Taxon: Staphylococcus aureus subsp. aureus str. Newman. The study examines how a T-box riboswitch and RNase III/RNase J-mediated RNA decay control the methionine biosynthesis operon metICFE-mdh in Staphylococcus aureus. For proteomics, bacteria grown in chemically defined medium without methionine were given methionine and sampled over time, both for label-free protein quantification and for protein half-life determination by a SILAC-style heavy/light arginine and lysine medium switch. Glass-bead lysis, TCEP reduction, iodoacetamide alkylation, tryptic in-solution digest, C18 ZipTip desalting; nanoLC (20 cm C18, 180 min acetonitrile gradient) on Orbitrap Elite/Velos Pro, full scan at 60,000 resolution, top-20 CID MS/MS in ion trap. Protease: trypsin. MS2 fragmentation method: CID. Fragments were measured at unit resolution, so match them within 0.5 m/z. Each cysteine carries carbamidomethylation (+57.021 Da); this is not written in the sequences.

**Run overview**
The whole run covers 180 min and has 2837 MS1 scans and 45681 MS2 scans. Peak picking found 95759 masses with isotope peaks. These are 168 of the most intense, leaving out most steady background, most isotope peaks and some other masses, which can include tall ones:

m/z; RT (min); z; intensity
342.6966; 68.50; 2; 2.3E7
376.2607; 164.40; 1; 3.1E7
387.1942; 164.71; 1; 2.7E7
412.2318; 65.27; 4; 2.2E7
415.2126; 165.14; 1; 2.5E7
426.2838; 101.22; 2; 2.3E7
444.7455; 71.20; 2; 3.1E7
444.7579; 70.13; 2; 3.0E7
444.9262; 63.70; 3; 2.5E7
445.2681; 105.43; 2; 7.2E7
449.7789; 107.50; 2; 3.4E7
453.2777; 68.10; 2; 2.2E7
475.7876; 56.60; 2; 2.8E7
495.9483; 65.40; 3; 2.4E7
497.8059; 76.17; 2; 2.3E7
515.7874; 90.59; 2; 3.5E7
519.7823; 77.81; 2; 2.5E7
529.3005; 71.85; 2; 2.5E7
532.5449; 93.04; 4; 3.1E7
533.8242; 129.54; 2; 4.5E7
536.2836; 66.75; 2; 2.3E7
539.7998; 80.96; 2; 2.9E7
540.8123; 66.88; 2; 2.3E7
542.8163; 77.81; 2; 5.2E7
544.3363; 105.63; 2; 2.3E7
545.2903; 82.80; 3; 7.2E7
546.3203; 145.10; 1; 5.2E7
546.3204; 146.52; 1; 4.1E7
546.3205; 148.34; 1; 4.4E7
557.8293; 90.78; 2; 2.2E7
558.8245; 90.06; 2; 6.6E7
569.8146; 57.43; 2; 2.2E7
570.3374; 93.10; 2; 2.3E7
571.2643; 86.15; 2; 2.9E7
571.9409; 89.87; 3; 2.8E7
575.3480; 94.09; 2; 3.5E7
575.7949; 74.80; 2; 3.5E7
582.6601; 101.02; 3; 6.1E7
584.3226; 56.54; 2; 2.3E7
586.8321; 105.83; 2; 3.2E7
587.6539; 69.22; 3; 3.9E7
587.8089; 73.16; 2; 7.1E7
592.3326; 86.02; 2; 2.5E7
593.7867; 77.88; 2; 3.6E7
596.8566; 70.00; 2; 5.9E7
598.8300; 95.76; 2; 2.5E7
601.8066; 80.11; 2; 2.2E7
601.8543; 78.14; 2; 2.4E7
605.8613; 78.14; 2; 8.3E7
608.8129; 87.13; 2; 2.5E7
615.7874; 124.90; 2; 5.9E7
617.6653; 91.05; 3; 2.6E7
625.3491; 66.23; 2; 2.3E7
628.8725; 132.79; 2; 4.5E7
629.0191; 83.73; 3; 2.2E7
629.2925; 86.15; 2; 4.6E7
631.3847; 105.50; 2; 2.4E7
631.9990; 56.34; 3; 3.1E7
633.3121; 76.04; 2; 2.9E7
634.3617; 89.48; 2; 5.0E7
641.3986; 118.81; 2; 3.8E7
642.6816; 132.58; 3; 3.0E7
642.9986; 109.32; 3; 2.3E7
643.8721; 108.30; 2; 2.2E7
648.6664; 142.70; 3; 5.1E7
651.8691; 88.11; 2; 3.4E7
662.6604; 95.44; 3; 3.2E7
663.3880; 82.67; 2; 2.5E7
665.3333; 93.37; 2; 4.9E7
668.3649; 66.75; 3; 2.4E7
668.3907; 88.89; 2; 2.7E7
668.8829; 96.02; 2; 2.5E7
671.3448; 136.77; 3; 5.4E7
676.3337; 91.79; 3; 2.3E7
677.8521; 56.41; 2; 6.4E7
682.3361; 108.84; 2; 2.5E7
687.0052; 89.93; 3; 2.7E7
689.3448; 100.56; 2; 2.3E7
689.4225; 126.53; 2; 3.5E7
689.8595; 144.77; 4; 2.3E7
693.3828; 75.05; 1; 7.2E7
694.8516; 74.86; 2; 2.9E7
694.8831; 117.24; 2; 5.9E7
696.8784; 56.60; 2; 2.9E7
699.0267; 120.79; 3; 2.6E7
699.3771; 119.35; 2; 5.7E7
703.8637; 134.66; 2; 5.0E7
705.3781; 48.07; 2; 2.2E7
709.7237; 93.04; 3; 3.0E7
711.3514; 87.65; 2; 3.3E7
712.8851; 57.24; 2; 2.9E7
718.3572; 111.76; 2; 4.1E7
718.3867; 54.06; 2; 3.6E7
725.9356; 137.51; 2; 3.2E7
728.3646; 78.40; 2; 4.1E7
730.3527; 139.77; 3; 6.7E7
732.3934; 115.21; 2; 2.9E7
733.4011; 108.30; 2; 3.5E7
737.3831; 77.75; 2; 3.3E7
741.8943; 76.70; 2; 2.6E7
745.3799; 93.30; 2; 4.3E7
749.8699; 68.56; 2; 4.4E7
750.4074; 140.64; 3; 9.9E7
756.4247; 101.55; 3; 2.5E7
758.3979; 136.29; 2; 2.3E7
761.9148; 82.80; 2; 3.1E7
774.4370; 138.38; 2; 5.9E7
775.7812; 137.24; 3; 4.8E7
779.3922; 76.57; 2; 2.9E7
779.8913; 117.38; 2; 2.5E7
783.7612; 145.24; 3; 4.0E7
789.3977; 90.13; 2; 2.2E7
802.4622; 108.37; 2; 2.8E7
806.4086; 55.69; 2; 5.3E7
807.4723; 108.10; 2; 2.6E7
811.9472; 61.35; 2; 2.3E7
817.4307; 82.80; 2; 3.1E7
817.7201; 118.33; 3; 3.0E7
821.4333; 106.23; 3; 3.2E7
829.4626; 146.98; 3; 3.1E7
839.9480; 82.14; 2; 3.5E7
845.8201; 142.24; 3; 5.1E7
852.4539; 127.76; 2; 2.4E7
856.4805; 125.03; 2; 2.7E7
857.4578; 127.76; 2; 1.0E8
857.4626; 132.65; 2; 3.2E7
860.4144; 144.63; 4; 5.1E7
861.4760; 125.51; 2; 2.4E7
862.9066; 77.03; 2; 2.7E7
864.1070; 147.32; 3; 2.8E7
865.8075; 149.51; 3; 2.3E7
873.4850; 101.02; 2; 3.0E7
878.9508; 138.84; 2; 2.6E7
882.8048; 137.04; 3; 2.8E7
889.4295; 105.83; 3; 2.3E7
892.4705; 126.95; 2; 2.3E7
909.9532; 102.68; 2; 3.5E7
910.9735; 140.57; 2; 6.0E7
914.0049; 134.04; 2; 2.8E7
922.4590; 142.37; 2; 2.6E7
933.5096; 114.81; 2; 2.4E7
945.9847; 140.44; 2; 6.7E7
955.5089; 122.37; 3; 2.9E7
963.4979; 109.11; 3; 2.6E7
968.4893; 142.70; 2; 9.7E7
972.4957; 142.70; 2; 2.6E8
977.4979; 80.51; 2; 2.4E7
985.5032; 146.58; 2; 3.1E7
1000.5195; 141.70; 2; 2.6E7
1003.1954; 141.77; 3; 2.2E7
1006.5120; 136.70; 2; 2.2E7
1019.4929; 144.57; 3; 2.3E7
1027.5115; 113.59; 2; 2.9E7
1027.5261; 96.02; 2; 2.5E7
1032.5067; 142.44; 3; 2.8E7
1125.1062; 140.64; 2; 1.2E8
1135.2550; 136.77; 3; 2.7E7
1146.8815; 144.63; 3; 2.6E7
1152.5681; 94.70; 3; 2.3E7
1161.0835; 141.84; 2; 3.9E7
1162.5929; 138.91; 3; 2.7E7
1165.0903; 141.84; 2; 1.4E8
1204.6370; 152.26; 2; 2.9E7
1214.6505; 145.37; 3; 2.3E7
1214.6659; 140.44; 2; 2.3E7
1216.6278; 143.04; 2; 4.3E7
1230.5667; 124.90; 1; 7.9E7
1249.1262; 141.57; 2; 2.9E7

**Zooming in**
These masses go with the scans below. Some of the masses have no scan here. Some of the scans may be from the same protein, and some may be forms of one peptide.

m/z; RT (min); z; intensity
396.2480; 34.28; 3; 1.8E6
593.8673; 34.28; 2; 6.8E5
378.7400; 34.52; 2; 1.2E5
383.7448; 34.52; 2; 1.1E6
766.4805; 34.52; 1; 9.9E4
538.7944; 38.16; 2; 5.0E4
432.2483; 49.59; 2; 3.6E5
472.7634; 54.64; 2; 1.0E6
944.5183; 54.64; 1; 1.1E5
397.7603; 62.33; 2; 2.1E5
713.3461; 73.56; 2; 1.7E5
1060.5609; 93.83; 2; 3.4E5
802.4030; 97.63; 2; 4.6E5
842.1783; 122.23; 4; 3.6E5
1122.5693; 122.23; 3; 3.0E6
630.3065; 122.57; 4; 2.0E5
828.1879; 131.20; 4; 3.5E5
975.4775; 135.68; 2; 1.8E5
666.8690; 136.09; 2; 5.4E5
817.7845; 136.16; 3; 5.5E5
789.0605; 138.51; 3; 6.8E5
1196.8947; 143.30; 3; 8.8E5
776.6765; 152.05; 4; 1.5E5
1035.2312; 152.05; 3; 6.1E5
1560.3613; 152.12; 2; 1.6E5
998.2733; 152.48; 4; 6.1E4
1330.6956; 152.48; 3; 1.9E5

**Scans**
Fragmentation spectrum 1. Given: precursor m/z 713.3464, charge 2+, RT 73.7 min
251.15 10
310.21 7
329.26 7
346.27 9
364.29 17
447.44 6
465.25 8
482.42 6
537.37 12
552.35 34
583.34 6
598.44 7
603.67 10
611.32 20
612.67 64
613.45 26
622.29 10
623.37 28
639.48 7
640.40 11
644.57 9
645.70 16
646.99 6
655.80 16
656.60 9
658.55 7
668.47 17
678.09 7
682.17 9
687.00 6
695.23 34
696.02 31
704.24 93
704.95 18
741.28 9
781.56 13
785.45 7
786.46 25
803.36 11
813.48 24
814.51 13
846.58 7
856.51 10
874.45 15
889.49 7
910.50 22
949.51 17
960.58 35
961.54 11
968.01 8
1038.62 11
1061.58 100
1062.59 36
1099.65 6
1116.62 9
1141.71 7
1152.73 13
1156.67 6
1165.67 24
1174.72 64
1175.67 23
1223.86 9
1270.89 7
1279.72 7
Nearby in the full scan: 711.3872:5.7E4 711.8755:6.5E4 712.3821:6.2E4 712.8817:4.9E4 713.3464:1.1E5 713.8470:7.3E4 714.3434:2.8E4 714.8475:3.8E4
Proposed peptide: MAANQELMQVYK
Posterior probability: 0.99
Other possibilities: none in contention
Source protein: Membrane protein insertase YidC (yidC, A6QIT4)
Fragment annotation:
y2 310.21
y4 537.37
y10++ 612.67
y5 668.47
precursor-H2O++ 704.24
b7-NH3 741.28
y6 781.56
b8 889.49
y7 910.50
y8 1038.62
b10-NH3 1099.65
b10 1116.62
y9 1152.73
y10 1223.86
b11 1279.72

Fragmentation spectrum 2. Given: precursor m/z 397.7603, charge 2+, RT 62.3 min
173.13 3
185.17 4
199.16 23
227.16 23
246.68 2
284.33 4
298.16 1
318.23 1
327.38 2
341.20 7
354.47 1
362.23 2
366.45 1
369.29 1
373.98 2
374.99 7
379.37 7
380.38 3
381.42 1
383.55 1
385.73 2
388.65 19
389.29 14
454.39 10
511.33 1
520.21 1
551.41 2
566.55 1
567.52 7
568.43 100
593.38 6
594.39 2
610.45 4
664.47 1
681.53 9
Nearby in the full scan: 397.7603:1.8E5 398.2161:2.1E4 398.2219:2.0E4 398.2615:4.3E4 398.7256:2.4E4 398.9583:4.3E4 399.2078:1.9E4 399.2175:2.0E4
Proposed peptide: ILNGLVR[+10.0083]
Posterior probability: 0.99
Other possibilities: none in contention
Source protein: Transcriptional repressor NrdR (nrdR, A6QHL9)
Fragment annotation:
y1 185.17
a2 199.16
b2 227.16
y2 284.33
y3-H2O 379.37
precursor-H2O++ 388.65
y4 454.39
y5-NH3 551.41
y5 568.43
b6-NH3 593.38
b6-NH3 M+1 594.39
b6 610.45
y6 681.53

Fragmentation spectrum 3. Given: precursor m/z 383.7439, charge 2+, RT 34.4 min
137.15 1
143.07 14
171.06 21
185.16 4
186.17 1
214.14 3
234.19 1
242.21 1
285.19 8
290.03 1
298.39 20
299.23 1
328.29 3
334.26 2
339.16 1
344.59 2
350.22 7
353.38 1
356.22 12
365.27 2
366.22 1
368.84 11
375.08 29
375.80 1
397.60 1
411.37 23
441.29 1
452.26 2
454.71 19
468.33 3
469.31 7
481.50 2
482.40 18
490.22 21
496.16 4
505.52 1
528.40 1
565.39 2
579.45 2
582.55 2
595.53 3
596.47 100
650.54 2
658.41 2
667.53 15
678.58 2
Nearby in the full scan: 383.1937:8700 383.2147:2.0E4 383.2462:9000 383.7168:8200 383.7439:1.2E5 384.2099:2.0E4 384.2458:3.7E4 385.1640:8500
Proposed peptide: VANAIIR[+10.0083]
Posterior probability: 0.99
Other possibilities: none in contention
Source protein: Ribitol-5-phosphate cytidylyltransferase 1 (tarI1, Q99WW8)
Fragment annotation:
a2 143.07
b2 171.06
y1 185.16
b3 285.19
y2 298.39
a4 328.29
b4 356.22
precursor-H2O++ 375.08
y3 411.37
b5 469.31
y4 482.40
b6-NH3 565.39
y5-NH3 579.45
b6 582.55
y5 596.47
y6 667.53

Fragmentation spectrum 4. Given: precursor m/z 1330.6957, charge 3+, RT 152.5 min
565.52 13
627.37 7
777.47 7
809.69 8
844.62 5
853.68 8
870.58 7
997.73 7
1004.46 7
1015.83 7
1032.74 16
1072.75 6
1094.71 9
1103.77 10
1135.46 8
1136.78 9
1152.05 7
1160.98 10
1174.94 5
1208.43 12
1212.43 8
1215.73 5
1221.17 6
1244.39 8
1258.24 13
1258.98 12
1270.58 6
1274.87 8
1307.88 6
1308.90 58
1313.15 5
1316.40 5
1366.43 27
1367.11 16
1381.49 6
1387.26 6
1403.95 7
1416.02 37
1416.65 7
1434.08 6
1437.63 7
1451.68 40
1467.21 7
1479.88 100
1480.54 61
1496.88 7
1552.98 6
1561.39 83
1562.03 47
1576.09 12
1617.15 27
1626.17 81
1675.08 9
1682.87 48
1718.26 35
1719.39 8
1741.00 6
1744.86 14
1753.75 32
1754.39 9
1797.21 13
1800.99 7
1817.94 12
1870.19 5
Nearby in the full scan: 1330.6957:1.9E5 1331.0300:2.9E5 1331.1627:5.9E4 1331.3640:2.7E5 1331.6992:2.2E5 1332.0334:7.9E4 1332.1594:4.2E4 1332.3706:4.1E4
Proposed peptide: ENIQAALEYGAVDTVIDAIDTIVTSK[+8.0142]DNQTIDAIPVR[+10.0083]
Posterior probability: 0.99
Other possibilities: none in contention
Source protein: Ribitol-5-phosphate cytidylyltransferase 1 (tarI1, Q99WW8)
Fragment annotation:
y5 565.52
b6 627.37
b9 1032.74
b10-NH3 1072.75
y20++ 1094.71
y10 1136.78
b11 1160.98
b23++ 1208.43
y34+++ 1212.43
y23++ 1258.24
y24++ 1308.90
y25++ 1366.43
y26++ 1416.02
y27++ 1451.68
y28++ 1479.88
y29++ 1561.39
y14 1576.09
y30-H2O++ 1617.15
y30++ 1626.17
y15 1675.08
y31++ 1682.87
y32++ 1718.26
y33-H2O++ 1744.86
y33++ 1753.75
y34++ 1817.94

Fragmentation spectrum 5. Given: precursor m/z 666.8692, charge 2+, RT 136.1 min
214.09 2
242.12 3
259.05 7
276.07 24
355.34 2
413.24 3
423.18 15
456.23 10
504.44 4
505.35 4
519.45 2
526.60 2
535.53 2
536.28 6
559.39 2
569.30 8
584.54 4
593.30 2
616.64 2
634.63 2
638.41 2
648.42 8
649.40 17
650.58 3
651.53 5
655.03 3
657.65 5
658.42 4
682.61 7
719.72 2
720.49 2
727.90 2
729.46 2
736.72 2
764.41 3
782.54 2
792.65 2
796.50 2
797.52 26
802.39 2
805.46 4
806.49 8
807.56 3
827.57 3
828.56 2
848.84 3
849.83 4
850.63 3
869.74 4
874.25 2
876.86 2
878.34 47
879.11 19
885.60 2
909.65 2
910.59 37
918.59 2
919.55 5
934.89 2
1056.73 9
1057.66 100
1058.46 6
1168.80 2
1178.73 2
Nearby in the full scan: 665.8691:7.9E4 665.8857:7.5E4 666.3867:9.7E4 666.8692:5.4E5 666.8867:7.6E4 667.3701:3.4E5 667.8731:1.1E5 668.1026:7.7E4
Proposed peptide: FQFIDILTAEK[+8.0142]
Posterior probability: 0.99
Other possibilities: none in contention
Source protein: Allophanate hydrolase subunit 2 (NWMN_0686, A0A0H3KF20)
Fragment annotation:
b2-NH3 259.05
b2 276.07
b3 423.18
y4 456.23
b4 536.28
y5 569.30
b6 764.41
y7 797.52
y8 910.59
y9 1057.66
b10 1178.73

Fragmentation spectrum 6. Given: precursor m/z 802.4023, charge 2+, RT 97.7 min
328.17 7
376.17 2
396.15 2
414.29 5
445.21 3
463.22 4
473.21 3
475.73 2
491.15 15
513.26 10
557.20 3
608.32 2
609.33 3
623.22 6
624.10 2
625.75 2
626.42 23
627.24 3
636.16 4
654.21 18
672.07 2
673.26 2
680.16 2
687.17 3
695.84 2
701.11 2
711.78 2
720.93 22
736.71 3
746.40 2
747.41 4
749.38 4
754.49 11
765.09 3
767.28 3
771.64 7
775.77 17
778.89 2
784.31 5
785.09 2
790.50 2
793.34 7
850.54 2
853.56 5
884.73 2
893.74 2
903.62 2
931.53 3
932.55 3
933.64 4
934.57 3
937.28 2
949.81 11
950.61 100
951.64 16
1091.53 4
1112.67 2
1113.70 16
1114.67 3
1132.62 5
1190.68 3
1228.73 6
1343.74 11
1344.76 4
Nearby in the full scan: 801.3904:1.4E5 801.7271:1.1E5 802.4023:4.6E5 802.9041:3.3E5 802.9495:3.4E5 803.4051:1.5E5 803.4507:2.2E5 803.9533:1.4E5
Proposed peptide: YPDDYPVQIVTGAR[+10.0083]
Posterior probability: 0.99
Other possibilities: none in contention
Source protein: Nucleotide pyrophosphohydrolase (NWMN_0468, A0A0H3KEJ2)
Fragment annotation:
b3 376.17
y4 414.29
a4 463.22
b4-H2O 473.21
b4 491.15
y5 513.26
y6-H2O 608.32
y6-NH3 609.33
y6 626.42
y6 M+1 627.24
b5 654.21
y13++ 720.93
y7 754.49
y8 853.56
y9-NH3 933.64
y9 950.61
y9 M+1 951.64
b9 1091.53
y10 1113.70
y10 M+1 1114.67
b10 1190.68
y11 1228.73
y12 1343.74
y12 M+1 1344.76

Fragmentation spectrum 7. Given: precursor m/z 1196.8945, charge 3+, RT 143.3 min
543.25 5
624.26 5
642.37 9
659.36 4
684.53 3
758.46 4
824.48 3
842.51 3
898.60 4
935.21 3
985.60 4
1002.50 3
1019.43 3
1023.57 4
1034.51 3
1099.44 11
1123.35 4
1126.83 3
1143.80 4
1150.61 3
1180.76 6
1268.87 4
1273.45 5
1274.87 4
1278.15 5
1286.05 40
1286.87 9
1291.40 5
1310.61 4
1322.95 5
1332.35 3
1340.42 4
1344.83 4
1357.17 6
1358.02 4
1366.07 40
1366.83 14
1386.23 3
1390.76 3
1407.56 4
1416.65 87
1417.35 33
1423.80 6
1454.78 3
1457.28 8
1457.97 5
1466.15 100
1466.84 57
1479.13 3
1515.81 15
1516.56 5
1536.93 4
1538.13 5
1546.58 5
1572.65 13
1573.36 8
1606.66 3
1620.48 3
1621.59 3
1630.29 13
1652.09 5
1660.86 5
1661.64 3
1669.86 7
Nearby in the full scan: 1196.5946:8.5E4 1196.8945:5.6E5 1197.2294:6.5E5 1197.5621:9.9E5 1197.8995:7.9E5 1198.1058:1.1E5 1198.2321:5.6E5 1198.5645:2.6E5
Proposed peptide: SDGADNVVTCPLYELDHDENAFNNLTSVFVPK[+8.0142]
Posterior probability: 0.90
Other possibilities: none in contention
Source protein: Nucleotide pyrophosphohydrolase (NWMN_0468, A0A0H3KEJ2)
Fragment annotation:
b6-NH3 543.25
b7-NH3 642.37
b7 659.36
y6 684.53
b8 758.46
y8 898.60
b10 1019.43
y18++ 1034.51
b11-NH3 or y19++ 1099.44
y10 1126.83
y20++ 1180.76
y22++ 1286.05
y12 1344.83
y23++ 1366.07
y24++ 1416.65
y25++ 1466.15
y27++ 1572.65

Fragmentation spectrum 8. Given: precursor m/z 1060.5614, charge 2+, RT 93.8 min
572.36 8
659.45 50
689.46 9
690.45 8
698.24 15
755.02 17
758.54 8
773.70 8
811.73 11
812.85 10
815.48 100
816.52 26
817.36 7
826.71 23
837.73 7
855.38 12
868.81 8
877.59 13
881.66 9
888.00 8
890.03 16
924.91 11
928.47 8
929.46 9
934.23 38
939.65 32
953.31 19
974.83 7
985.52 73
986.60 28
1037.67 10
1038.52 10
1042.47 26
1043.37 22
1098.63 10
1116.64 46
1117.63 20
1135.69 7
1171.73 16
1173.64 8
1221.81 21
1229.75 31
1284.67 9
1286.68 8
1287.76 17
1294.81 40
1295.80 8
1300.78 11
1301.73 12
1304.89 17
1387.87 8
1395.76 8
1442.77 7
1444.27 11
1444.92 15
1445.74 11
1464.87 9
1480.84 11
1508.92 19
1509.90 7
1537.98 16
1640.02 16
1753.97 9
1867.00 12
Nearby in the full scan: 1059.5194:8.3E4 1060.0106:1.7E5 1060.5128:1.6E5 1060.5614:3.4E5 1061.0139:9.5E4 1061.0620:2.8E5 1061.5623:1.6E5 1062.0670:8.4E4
Proposed peptide: IEVIQGGSDR[+10.0083]NDTIMNIVK[+8.0142]
Posterior probability: 0.99
Other possibilities: none in contention
Source protein: Ribitol-5-phosphate cytidylyltransferase 1 (tarI1, Q99WW8)
Fragment annotation:
b14++ 755.02
y7 826.71
b16++ 877.59
y16++ 890.03
b17++ 934.23
y17++ 939.65
b18-H2O++ 974.83
y9-H2O or a10 1037.67
y10 1221.81
b12 1294.81
b12 M+1 1295.80
b13 1395.76
y13 1480.84
b14 1508.92
b14 M+1 1509.90
y14 1537.98
b15 1640.02
b16 1753.97
b17 1867.00

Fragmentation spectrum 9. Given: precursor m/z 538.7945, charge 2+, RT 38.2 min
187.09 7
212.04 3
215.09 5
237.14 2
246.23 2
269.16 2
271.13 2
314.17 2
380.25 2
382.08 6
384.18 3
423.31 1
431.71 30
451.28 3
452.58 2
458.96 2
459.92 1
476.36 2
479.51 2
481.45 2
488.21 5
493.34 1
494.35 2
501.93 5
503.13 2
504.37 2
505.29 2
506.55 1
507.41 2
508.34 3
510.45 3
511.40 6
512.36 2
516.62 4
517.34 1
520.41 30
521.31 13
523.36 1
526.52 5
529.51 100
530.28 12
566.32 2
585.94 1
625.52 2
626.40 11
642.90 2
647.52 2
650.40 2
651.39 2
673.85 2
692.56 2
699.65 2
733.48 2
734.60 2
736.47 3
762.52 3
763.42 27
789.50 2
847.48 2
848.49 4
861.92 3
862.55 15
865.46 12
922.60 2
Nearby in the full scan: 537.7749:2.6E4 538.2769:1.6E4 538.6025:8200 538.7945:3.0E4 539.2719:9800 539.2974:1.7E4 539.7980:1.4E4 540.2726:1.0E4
Proposed peptide: TLVHDGLEGK[+8.0142]
Posterior probability: 0.99
Other possibilities: none in contention
Source protein: Pyridine nucleotide-disulfide oxidoreductase (NWMN_0557, A0A0H3KB76)
Fragment annotation:
a2 187.09
y2 212.04
b2 215.09
y8++ 431.71
b4 451.28
y5-NH3 494.35
y5 511.40
y5 M+1 512.36
precursor-H2O++ 529.51
b5 566.32
y6 626.40
b7 736.47
y7 763.42
y8 862.55
b8 865.46
b9 922.60

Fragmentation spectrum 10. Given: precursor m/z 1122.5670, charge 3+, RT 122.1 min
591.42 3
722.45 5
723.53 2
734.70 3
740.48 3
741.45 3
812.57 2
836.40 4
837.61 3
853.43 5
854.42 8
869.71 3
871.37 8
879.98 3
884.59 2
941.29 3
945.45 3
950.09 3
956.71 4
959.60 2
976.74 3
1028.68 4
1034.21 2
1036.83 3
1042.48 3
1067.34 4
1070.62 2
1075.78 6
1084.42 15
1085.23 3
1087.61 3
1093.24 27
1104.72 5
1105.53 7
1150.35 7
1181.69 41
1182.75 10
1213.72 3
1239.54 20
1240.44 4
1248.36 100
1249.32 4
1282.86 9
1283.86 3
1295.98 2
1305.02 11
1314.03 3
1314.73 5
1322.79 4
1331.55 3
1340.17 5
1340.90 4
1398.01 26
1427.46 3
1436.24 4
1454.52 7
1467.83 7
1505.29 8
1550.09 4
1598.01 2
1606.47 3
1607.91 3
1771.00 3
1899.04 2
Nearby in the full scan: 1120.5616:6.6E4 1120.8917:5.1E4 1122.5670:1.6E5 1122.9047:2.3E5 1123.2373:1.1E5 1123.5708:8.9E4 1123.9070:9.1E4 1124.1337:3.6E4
Proposed peptide: DNQTIDAIPVR[+10.0083]NEMYQGQTPQSFNINLLK[+8.0142]
Posterior probability: 0.99
Other possibilities: none in contention
Source protein: Ribitol-5-phosphate cytidylyltransferase 1 (tarI1, Q99WW8)
Fragment annotation:
y6 722.45
y6 M+1 723.53
b8-H2O 853.43
b8-NH3 854.42
b8 871.37
y15++ 879.98
y16++ 945.45
b16++ 950.09
b18++ 1042.48
b19++ 1093.24
y10 1181.69
y10 M+1 1182.75
y21++ 1248.36
y11 1282.86
y11 M+1 1283.86
y22++ 1305.02
b23++ 1322.79
y23++ 1340.17
y24++ 1398.01
b25++ 1436.24
y13 1467.83
b28++ 1606.47

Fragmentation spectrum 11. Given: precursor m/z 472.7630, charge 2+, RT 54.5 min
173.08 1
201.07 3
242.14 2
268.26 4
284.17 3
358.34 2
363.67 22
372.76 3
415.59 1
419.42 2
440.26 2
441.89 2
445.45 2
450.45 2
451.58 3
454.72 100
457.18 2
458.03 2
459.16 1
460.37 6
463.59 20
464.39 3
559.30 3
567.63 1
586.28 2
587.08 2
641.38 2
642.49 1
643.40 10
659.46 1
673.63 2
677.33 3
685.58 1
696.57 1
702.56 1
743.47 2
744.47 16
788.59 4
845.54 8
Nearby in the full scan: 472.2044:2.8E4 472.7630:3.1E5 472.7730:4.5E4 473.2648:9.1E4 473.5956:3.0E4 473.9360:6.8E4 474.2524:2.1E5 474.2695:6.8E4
Proposed peptide: VTTPYDLK[+8.0142]
Posterior probability: 0.99
Other possibilities: none in contention
Source protein: Ribitol-5-phosphate cytidylyltransferase 1 (tarI1, Q99WW8) (or a close relative)
Fragment annotation:
b2 201.07
y2 268.26
b3-H2O 284.17
y6-H2O++ 363.67
y6++ 372.76
precursor-H2O++ 463.59
y5 643.40
b6 677.33
y6 744.47
y7 845.54

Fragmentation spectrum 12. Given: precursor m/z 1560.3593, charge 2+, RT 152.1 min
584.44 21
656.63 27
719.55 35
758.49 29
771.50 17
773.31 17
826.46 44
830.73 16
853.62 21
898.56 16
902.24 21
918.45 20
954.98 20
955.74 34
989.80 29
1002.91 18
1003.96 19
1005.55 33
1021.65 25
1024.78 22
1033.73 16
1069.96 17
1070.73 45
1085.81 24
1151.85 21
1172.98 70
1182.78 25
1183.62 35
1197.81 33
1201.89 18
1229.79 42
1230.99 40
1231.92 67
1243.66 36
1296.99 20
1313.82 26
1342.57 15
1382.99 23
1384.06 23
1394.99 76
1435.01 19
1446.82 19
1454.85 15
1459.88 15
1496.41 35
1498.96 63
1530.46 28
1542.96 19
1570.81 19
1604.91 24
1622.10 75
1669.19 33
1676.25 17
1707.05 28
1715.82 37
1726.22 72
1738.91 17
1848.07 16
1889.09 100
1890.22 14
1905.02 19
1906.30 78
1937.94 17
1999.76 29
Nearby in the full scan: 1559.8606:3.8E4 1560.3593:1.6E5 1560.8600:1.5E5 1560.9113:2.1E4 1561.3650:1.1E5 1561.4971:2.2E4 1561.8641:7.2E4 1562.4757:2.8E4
Proposed peptide: IIK[+8.0142]ENIQAALEYGAVDTVIDAIDTIVTSK[+8.0142]
Posterior probability: 0.99
Other possibilities: none in contention
Source protein: Ribitol-5-phosphate cytidylyltransferase 1 (tarI1, Q99WW8)
Fragment annotation:
y6 656.63
b6 719.55
y7 771.50
b7-NH3 830.73
y9 955.74
b9 989.80
y10 1070.73
b10-NH3 1085.81
b11 1231.92
y13 1384.06
b12 1394.99
b13-NH3 1435.01
y14 1498.96
b15 1622.10
y16 1669.19
y17 1726.22
y18 1889.09
y18 M+1 1890.22

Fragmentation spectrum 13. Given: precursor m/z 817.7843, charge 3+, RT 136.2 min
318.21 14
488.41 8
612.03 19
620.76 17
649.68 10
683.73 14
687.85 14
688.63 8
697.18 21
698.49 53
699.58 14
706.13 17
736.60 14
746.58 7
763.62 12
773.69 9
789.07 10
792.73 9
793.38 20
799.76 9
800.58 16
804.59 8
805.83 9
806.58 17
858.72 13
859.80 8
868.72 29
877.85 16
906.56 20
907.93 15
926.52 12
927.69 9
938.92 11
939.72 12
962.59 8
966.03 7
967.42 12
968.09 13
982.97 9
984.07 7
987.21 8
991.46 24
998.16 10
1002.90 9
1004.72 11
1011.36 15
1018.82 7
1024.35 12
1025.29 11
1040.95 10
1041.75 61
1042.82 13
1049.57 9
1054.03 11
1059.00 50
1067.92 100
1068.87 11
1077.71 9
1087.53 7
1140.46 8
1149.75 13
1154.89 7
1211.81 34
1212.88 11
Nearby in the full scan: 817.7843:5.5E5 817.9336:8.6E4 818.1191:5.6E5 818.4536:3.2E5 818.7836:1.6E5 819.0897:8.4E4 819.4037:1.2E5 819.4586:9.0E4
Proposed peptide: AHTITIVGLGNYGIDDLPLGIYK[+8.0142]
Posterior probability: 0.99
Other possibilities: none in contention
Source protein: Nucleotide pyrophosphohydrolase (NWMN_0468, A0A0H3KEJ2)
Fragment annotation:
y2 318.21
y4 488.41
b12++ 620.76
b13++ 649.68
y12++ 687.85
y6 698.49
y6 M+1 699.58
b14++ 706.13
b15++ 763.62
y14++ 773.69
b8 793.38
y16++ 858.72
b17-H2O++ 868.72
b17++ 877.85
b9 906.56
y17++ 907.93
y8 926.52
b19++ 982.97
b20++ 1011.36
y9 1041.75
y9 M+1 1042.82
b21-H2O++ or b21-NH3++ 1059.00
b21++ 1067.92
b11 1077.71
y10 1154.89
y11 1211.81
y11 M+1 1212.88

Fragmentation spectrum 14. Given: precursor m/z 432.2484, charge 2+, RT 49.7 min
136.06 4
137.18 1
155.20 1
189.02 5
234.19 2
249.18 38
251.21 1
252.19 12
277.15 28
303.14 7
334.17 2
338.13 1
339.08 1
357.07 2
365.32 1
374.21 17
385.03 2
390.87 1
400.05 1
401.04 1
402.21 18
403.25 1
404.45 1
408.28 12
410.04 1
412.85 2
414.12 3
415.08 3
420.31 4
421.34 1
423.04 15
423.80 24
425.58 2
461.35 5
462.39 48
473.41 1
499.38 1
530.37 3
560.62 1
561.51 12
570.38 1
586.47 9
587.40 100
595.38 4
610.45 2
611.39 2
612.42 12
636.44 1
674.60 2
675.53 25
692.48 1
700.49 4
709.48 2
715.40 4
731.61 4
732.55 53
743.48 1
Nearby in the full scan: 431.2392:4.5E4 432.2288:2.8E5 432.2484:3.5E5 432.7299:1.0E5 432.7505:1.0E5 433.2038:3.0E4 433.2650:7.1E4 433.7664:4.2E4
Proposed peptide: MGNVPLPK[+8.0142]
Posterior probability: 0.99
Other possibilities: none in contention
Source protein: Ribitol-5-phosphate cytidylyltransferase 1 (tarI1, Q99WW8) (or a close relative)
Fragment annotation:
b2 189.02
y2-H2O 234.19
y2 252.19
b3 303.14
a4 374.21
b4 402.21
b4 M+1 403.25
y4 462.39
y5 561.51
b6-NH3 595.38
b6 612.42
y6 675.53
b7 709.48
y7-NH3 715.40
y7 732.55

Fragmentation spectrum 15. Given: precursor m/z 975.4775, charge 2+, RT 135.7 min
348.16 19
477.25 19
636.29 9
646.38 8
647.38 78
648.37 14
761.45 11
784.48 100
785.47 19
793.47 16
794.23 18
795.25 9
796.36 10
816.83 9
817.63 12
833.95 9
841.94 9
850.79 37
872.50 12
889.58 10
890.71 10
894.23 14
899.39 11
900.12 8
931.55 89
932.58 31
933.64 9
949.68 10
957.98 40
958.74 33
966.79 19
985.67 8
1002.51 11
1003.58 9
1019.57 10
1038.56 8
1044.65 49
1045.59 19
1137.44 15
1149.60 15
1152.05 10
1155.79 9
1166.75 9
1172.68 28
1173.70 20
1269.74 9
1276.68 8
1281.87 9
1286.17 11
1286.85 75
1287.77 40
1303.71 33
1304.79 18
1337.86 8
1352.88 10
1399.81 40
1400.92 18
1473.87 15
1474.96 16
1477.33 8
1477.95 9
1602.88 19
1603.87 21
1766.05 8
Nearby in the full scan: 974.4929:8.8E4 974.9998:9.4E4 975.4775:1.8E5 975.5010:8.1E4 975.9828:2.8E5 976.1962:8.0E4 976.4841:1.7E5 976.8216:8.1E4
Proposed peptide: YSNWLNQLFHGIEYR[+10.0083]
Posterior probability: 0.99
Other possibilities: none in contention
Source protein: Allophanate hydrolase subunit 2 (NWMN_0686, A0A0H3KF20)
Fragment annotation:
b3-NH3 348.16
y3 477.25
a5 636.29
b5-H2O 646.38
y5 647.38
y5 M+1 648.37
b6-NH3 761.45
y6 784.48
y6 M+1 785.47
y13++ 850.79
y14++ 894.23
y7 931.55
y7 M+1 932.58
precursor-H2O++ 966.79
b8-NH3 1002.51
b8-NH3 M+1 1003.58
b8 1019.57
y8 1044.65
y8 M+1 1045.59
b9-NH3 1149.60
b9 1166.75
y9 1172.68
y9 M+1 1173.70
y10-NH3 1269.74
y10 1286.85
y10 M+1 1287.77
b10 1303.71
b10 M+1 1304.79
y11 1399.81
y11 M+1 1400.92
b12 1473.87
b12 M+1 1474.96
b13 1602.88
b13 M+1 1603.87
b14 1766.05

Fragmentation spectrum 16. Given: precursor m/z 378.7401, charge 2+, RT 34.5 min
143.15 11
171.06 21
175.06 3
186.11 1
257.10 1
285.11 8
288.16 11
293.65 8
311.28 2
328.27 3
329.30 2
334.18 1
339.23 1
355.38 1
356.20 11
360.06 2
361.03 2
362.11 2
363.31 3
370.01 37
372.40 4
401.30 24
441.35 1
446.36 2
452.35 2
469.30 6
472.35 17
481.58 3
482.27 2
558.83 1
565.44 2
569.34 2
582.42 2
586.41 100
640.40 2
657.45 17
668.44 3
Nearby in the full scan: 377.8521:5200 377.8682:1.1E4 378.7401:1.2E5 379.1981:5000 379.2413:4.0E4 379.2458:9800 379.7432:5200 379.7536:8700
Against scan 3, the neutral mass is about 10.01 Da lighter. Shared peaks include that scan's b2, b3, b4, b5 and b6. Shifted by that mass: scan 3's y1 to 175.06, y2 to 288.16, y3 to 401.30, y4 to 472.35, y5 to 586.41.
Proposed peptide: VANAIIR
Posterior probability: 0.99
Other possibilities: none in contention
Source protein: Ribitol-5-phosphate cytidylyltransferase 1 (tarI1, Q99WW8)
Fragment annotation:
a2 143.15
b2 171.06
y1 175.06
b3 285.11
y2 288.16
y5++ 293.65
a4 328.27
b4 356.20
precursor-H2O++ 370.01
y3 401.30
b5 469.30
y4 472.35
y5-NH3 569.34
b6 582.42
y5 586.41
y6-NH3 640.40
y6 657.45

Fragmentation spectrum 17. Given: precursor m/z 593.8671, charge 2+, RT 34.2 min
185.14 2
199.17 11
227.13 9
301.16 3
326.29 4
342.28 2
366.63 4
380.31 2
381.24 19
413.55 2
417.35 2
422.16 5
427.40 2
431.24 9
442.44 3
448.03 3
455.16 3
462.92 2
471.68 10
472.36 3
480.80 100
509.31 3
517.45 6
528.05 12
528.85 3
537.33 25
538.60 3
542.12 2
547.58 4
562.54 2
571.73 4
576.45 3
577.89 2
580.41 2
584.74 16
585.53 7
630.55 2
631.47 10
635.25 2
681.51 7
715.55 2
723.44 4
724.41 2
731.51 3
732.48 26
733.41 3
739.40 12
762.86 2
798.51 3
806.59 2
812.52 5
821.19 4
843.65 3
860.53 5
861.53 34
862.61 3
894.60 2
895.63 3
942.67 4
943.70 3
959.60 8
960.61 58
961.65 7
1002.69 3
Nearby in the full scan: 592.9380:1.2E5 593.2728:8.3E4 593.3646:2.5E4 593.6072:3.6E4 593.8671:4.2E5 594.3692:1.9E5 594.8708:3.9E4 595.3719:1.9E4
Proposed peptide: IIVETNK[+8.0142]PVR[+10.0083]
Posterior probability: 0.85
Other possibilities: LLVETNK[+8.0142]PVR[+10.0083], probability 0.15
Leucine and isoleucine cannot be told apart here.
Source protein: Ribitol-5-phosphate cytidylyltransferase 1 (tarI1, Q99WW8)
Fragment annotation (top candidate):
y1 185.14
a2 199.17
b2 227.13
b3 326.29
y3 381.24
a4 427.40
y7++ 431.24
y8++ 480.80
y4 517.45
y9++ 537.33
precursor-H2O++ 584.74
y5 631.47
y6-NH3 715.55
y6 732.48
y6 M+1 733.41
b7 806.59
y7 861.53
y7 M+1 862.61
y8-H2O 942.67
y8-H2O M+1 943.70
y8 960.61
y8 M+1 961.65
b9 1002.69

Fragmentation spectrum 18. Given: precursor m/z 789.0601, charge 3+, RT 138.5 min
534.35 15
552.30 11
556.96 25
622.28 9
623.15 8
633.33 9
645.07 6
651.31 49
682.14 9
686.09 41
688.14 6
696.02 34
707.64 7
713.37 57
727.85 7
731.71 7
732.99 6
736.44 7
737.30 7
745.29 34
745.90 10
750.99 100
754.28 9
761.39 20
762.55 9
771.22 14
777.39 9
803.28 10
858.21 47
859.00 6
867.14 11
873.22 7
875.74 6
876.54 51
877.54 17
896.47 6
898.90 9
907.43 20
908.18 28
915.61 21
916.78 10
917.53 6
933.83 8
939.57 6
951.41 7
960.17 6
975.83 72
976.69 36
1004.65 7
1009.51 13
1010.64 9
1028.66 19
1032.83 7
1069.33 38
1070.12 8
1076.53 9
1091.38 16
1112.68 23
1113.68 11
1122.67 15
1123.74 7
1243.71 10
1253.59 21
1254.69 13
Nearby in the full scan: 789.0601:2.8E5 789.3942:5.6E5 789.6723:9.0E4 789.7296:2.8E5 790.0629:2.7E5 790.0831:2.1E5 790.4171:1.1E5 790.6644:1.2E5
Proposed peptide: DIGEHVMNLLMHVDQVSYVR[+10.0083]
Posterior probability: 0.99
Other possibilities: none in contention
Source protein: Transcriptional repressor NrdR (nrdR, A6QHL9)
Fragment annotation:
y4 534.35
b5 552.30
y9++ 556.96
y10++ 622.28
y5 633.33
b6 or y16+++ 651.31
b12++ 696.02
y18+++ 713.37
b13-H2O++ 736.44
b13++ 745.29
y19+++ 750.99
y6 761.39
y6 M+1 762.55
b14++ 803.28
y14++ 858.21
b15++ 867.14
y7 876.54
y7 M+1 877.54
b8 896.47
y15++ or b16-H2O++ 907.43
b17++ 960.17
y16++ or y8 975.83
b9 1009.51
b9 M+1 1010.64
y18++ 1069.33
b19++ 1091.38
y9 1112.68
y9 M+1 1113.68
b10 1122.67
b10 M+1 1123.74
y10 1243.71
b11 1253.59
b11 M+1 1254.69

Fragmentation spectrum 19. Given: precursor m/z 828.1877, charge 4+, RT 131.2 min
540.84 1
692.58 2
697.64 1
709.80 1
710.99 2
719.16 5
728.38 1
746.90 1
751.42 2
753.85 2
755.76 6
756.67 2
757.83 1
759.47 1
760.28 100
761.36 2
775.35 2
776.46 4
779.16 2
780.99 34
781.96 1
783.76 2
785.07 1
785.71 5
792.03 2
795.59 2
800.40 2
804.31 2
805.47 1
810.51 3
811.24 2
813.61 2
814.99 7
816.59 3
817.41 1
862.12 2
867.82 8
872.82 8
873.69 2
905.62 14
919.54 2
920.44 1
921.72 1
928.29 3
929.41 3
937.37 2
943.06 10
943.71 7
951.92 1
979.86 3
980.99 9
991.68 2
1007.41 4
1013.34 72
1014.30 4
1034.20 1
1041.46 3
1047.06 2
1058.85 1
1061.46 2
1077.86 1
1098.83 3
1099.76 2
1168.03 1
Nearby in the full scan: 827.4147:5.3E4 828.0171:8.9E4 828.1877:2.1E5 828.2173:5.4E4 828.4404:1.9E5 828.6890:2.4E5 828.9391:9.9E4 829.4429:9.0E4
Proposed peptide: DGTPIILLNDHYTLGSYPQIGTIASYHLTK[+8.0142]
Posterior probability: 0.99
Other possibilities: none in contention
Source protein: Allophanate hydrolase subunit 2 (NWMN_0686, A0A0H3KF20)
Fragment annotation:
y7-NH3 810.51
y23+++ 867.82
y24+++ 905.62
y25+++ 943.06

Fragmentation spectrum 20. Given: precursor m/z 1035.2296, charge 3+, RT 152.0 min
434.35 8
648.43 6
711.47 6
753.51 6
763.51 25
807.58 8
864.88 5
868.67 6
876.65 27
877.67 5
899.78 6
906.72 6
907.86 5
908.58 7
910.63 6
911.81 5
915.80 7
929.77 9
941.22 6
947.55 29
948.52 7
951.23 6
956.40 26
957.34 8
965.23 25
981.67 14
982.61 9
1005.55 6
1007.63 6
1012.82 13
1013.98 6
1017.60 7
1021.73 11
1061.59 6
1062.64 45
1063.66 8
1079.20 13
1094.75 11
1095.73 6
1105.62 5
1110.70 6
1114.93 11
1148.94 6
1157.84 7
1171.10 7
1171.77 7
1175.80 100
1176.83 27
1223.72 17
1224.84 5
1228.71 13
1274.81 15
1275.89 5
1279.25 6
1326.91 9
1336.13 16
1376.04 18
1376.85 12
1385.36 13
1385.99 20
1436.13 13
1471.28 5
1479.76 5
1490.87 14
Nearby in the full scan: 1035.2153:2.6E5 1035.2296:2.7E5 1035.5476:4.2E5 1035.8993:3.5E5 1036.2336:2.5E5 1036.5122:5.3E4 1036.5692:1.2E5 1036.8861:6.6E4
Proposed peptide: IIKENIQAALEYGAVDTVIDAIDTIVTSK
Posterior probability: 0.99
Other possibilities: none in contention
Source protein: Ribitol-5-phosphate cytidylyltransferase 1 (tarI1, Q99WW8)
Fragment annotation:
y4 434.35
y6 648.43
b6 711.47
y7 763.51
b15++ 807.58
y8 876.65
y8 M+1 877.67
b8 910.63
b17++ 915.80
y18++ 941.22
y9 947.55
y9 M+1 948.52
b18++ 965.23
b9 981.67
b9 M+1 982.61
y19++ 1005.55
b19-H2O++ 1012.82
b19++ 1021.73
y10 1062.64
y10 M+1 1063.66
b20++ 1079.20
b10 1094.75
b10 M+1 1095.73
b21++ 1114.93
y11 1175.80
y11 M+1 1176.83
b11 1223.72
b11 M+1 1224.84
b23++ 1228.71
y12 1274.81
y12 M+1 1275.89
b24++ 1279.25
b25-H2O++ 1326.91
b25++ 1336.13
b26++ 1385.36
b27++ 1436.13
y14 1490.87

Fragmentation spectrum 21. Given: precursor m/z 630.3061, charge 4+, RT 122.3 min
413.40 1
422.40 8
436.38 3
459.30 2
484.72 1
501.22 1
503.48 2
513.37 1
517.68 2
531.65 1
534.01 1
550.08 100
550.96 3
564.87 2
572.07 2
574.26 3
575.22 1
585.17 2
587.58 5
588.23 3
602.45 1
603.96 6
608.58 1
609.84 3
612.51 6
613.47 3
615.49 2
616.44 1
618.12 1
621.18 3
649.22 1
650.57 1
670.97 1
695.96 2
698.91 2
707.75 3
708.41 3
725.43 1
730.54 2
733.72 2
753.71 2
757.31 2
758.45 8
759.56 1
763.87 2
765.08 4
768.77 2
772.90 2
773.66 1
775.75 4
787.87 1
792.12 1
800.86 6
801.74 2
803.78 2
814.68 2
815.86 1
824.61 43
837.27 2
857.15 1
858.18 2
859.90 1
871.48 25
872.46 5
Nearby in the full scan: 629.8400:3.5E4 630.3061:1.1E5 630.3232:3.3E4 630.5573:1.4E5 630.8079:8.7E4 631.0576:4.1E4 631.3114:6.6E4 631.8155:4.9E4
Proposed peptide: GYEHDGVIPCGALDTLAHEIANR[+10.0083]
Posterior probability: 0.90
Other possibilities: none in contention
Source protein: Allophanate hydrolase subunit 2 (NWMN_0686, A0A0H3KF20)
Fragment annotation:
y15+++ 550.08
y5 612.51
y13++ 695.96
b7 758.45
b7 M+1 759.56
y15++ 824.61
b8 871.48
b8 M+1 872.46

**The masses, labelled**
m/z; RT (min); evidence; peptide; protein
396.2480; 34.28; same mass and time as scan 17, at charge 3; IIVETNK[+8.0142]PVR[+10.0083]; tarI1
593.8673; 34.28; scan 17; IIVETNK[+8.0142]PVR[+10.0083]; tarI1
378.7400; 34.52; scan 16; VANAIIR; tarI1
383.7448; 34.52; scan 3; VANAIIR[+10.0083]; tarI1
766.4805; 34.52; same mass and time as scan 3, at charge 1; VANAIIR[+10.0083]; tarI1
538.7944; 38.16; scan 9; TLVHDGLEGK[+8.0142]; Pyridine nucleotide-disulfide oxidoreductase (A0A0H3KB76)
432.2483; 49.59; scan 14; MGNVPLPK[+8.0142]; tarI1 (or a close relative)
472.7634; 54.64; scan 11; VTTPYDLK[+8.0142]; tarI1 (or a close relative)
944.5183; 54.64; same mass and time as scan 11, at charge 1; VTTPYDLK[+8.0142]; tarI1 (or a close relative)
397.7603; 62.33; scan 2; ILNGLVR[+10.0083]; nrdR
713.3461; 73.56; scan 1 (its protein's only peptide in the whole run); MAANQELMQVYK; yidC (rests on one peptide)
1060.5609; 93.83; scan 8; IEVIQGGSDR[+10.0083]NDTIMNIVK[+8.0142]; tarI1
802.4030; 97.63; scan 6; YPDDYPVQIVTGAR[+10.0083]; Nucleotide pyrophosphohydrolase (A0A0H3KEJ2)
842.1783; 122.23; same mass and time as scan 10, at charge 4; DNQTIDAIPVR[+10.0083]NEMYQGQTPQSFNINLLK[+8.0142]; tarI1
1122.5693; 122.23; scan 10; DNQTIDAIPVR[+10.0083]NEMYQGQTPQSFNINLLK[+8.0142]; tarI1
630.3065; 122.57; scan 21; GYEHDGVIPCGALDTLAHEIANR[+10.0083]; Allophanate hydrolase subunit 2 (A0A0H3KF20)
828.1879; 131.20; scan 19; DGTPIILLNDHYTLGSYPQIGTIASYHLTK[+8.0142]; Allophanate hydrolase subunit 2 (A0A0H3KF20)
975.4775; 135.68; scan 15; YSNWLNQLFHGIEYR[+10.0083]; Allophanate hydrolase subunit 2 (A0A0H3KF20)
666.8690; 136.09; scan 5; FQFIDILTAEK[+8.0142]; Allophanate hydrolase subunit 2 (A0A0H3KF20)
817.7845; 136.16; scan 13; AHTITIVGLGNYGIDDLPLGIYK[+8.0142]; Nucleotide pyrophosphohydrolase (A0A0H3KEJ2)
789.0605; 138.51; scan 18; DIGEHVMNLLMHVDQVSYVR[+10.0083]; nrdR
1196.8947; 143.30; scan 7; SDGADNVVTCPLYELDHDENAFNNLTSVFVPK[+8.0142]; Nucleotide pyrophosphohydrolase (A0A0H3KEJ2)
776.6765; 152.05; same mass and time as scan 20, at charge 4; IIKENIQAALEYGAVDTVIDAIDTIVTSK; tarI1
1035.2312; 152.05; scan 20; IIKENIQAALEYGAVDTVIDAIDTIVTSK; tarI1
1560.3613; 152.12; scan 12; IIK[+8.0142]ENIQAALEYGAVDTVIDAIDTIVTSK[+8.0142]; tarI1
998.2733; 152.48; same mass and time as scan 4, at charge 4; ENIQAALEYGAVDTVIDAIDTIVTSK[+8.0142]DNQTIDAIPVR[+10.0083]; tarI1
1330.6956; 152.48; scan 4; ENIQAALEYGAVDTVIDAIDTIVTSK[+8.0142]DNQTIDAIPVR[+10.0083]; tarI1

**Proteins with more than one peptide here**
- Scans 2 and 18: 2 peptides of Transcriptional repressor NrdR (nrdR, A6QHL9). These scans cover residues 66-72 and 107-126 of its 156 residues.
- Scans 3, 4, 8, 10, 11, 12, 14, 16, 17 and 20: 8 peptides of Ribitol-5-phosphate cytidylyltransferase 1 (tarI1, Q99WW8). These scans cover residues 15-22, 75-93, 121-178, 198-207 and 218-232 of its 238 residues. 2 of the peptides could also come from a close relative.
- Scans 5, 15, 19 and 21: 4 peptides of Allophanate hydrolase subunit 2 (NWMN_0686, A0A0H3KF20). These scans cover residues 21-43, 257-286, 298-308 and 313-327 of its 334 residues.
- Scans 6, 7 and 13: 3 peptides of Nucleotide pyrophosphohydrolase (NWMN_0468, A0A0H3KEJ2). These scans cover residues 3-25 and 180-225 of its 398 residues.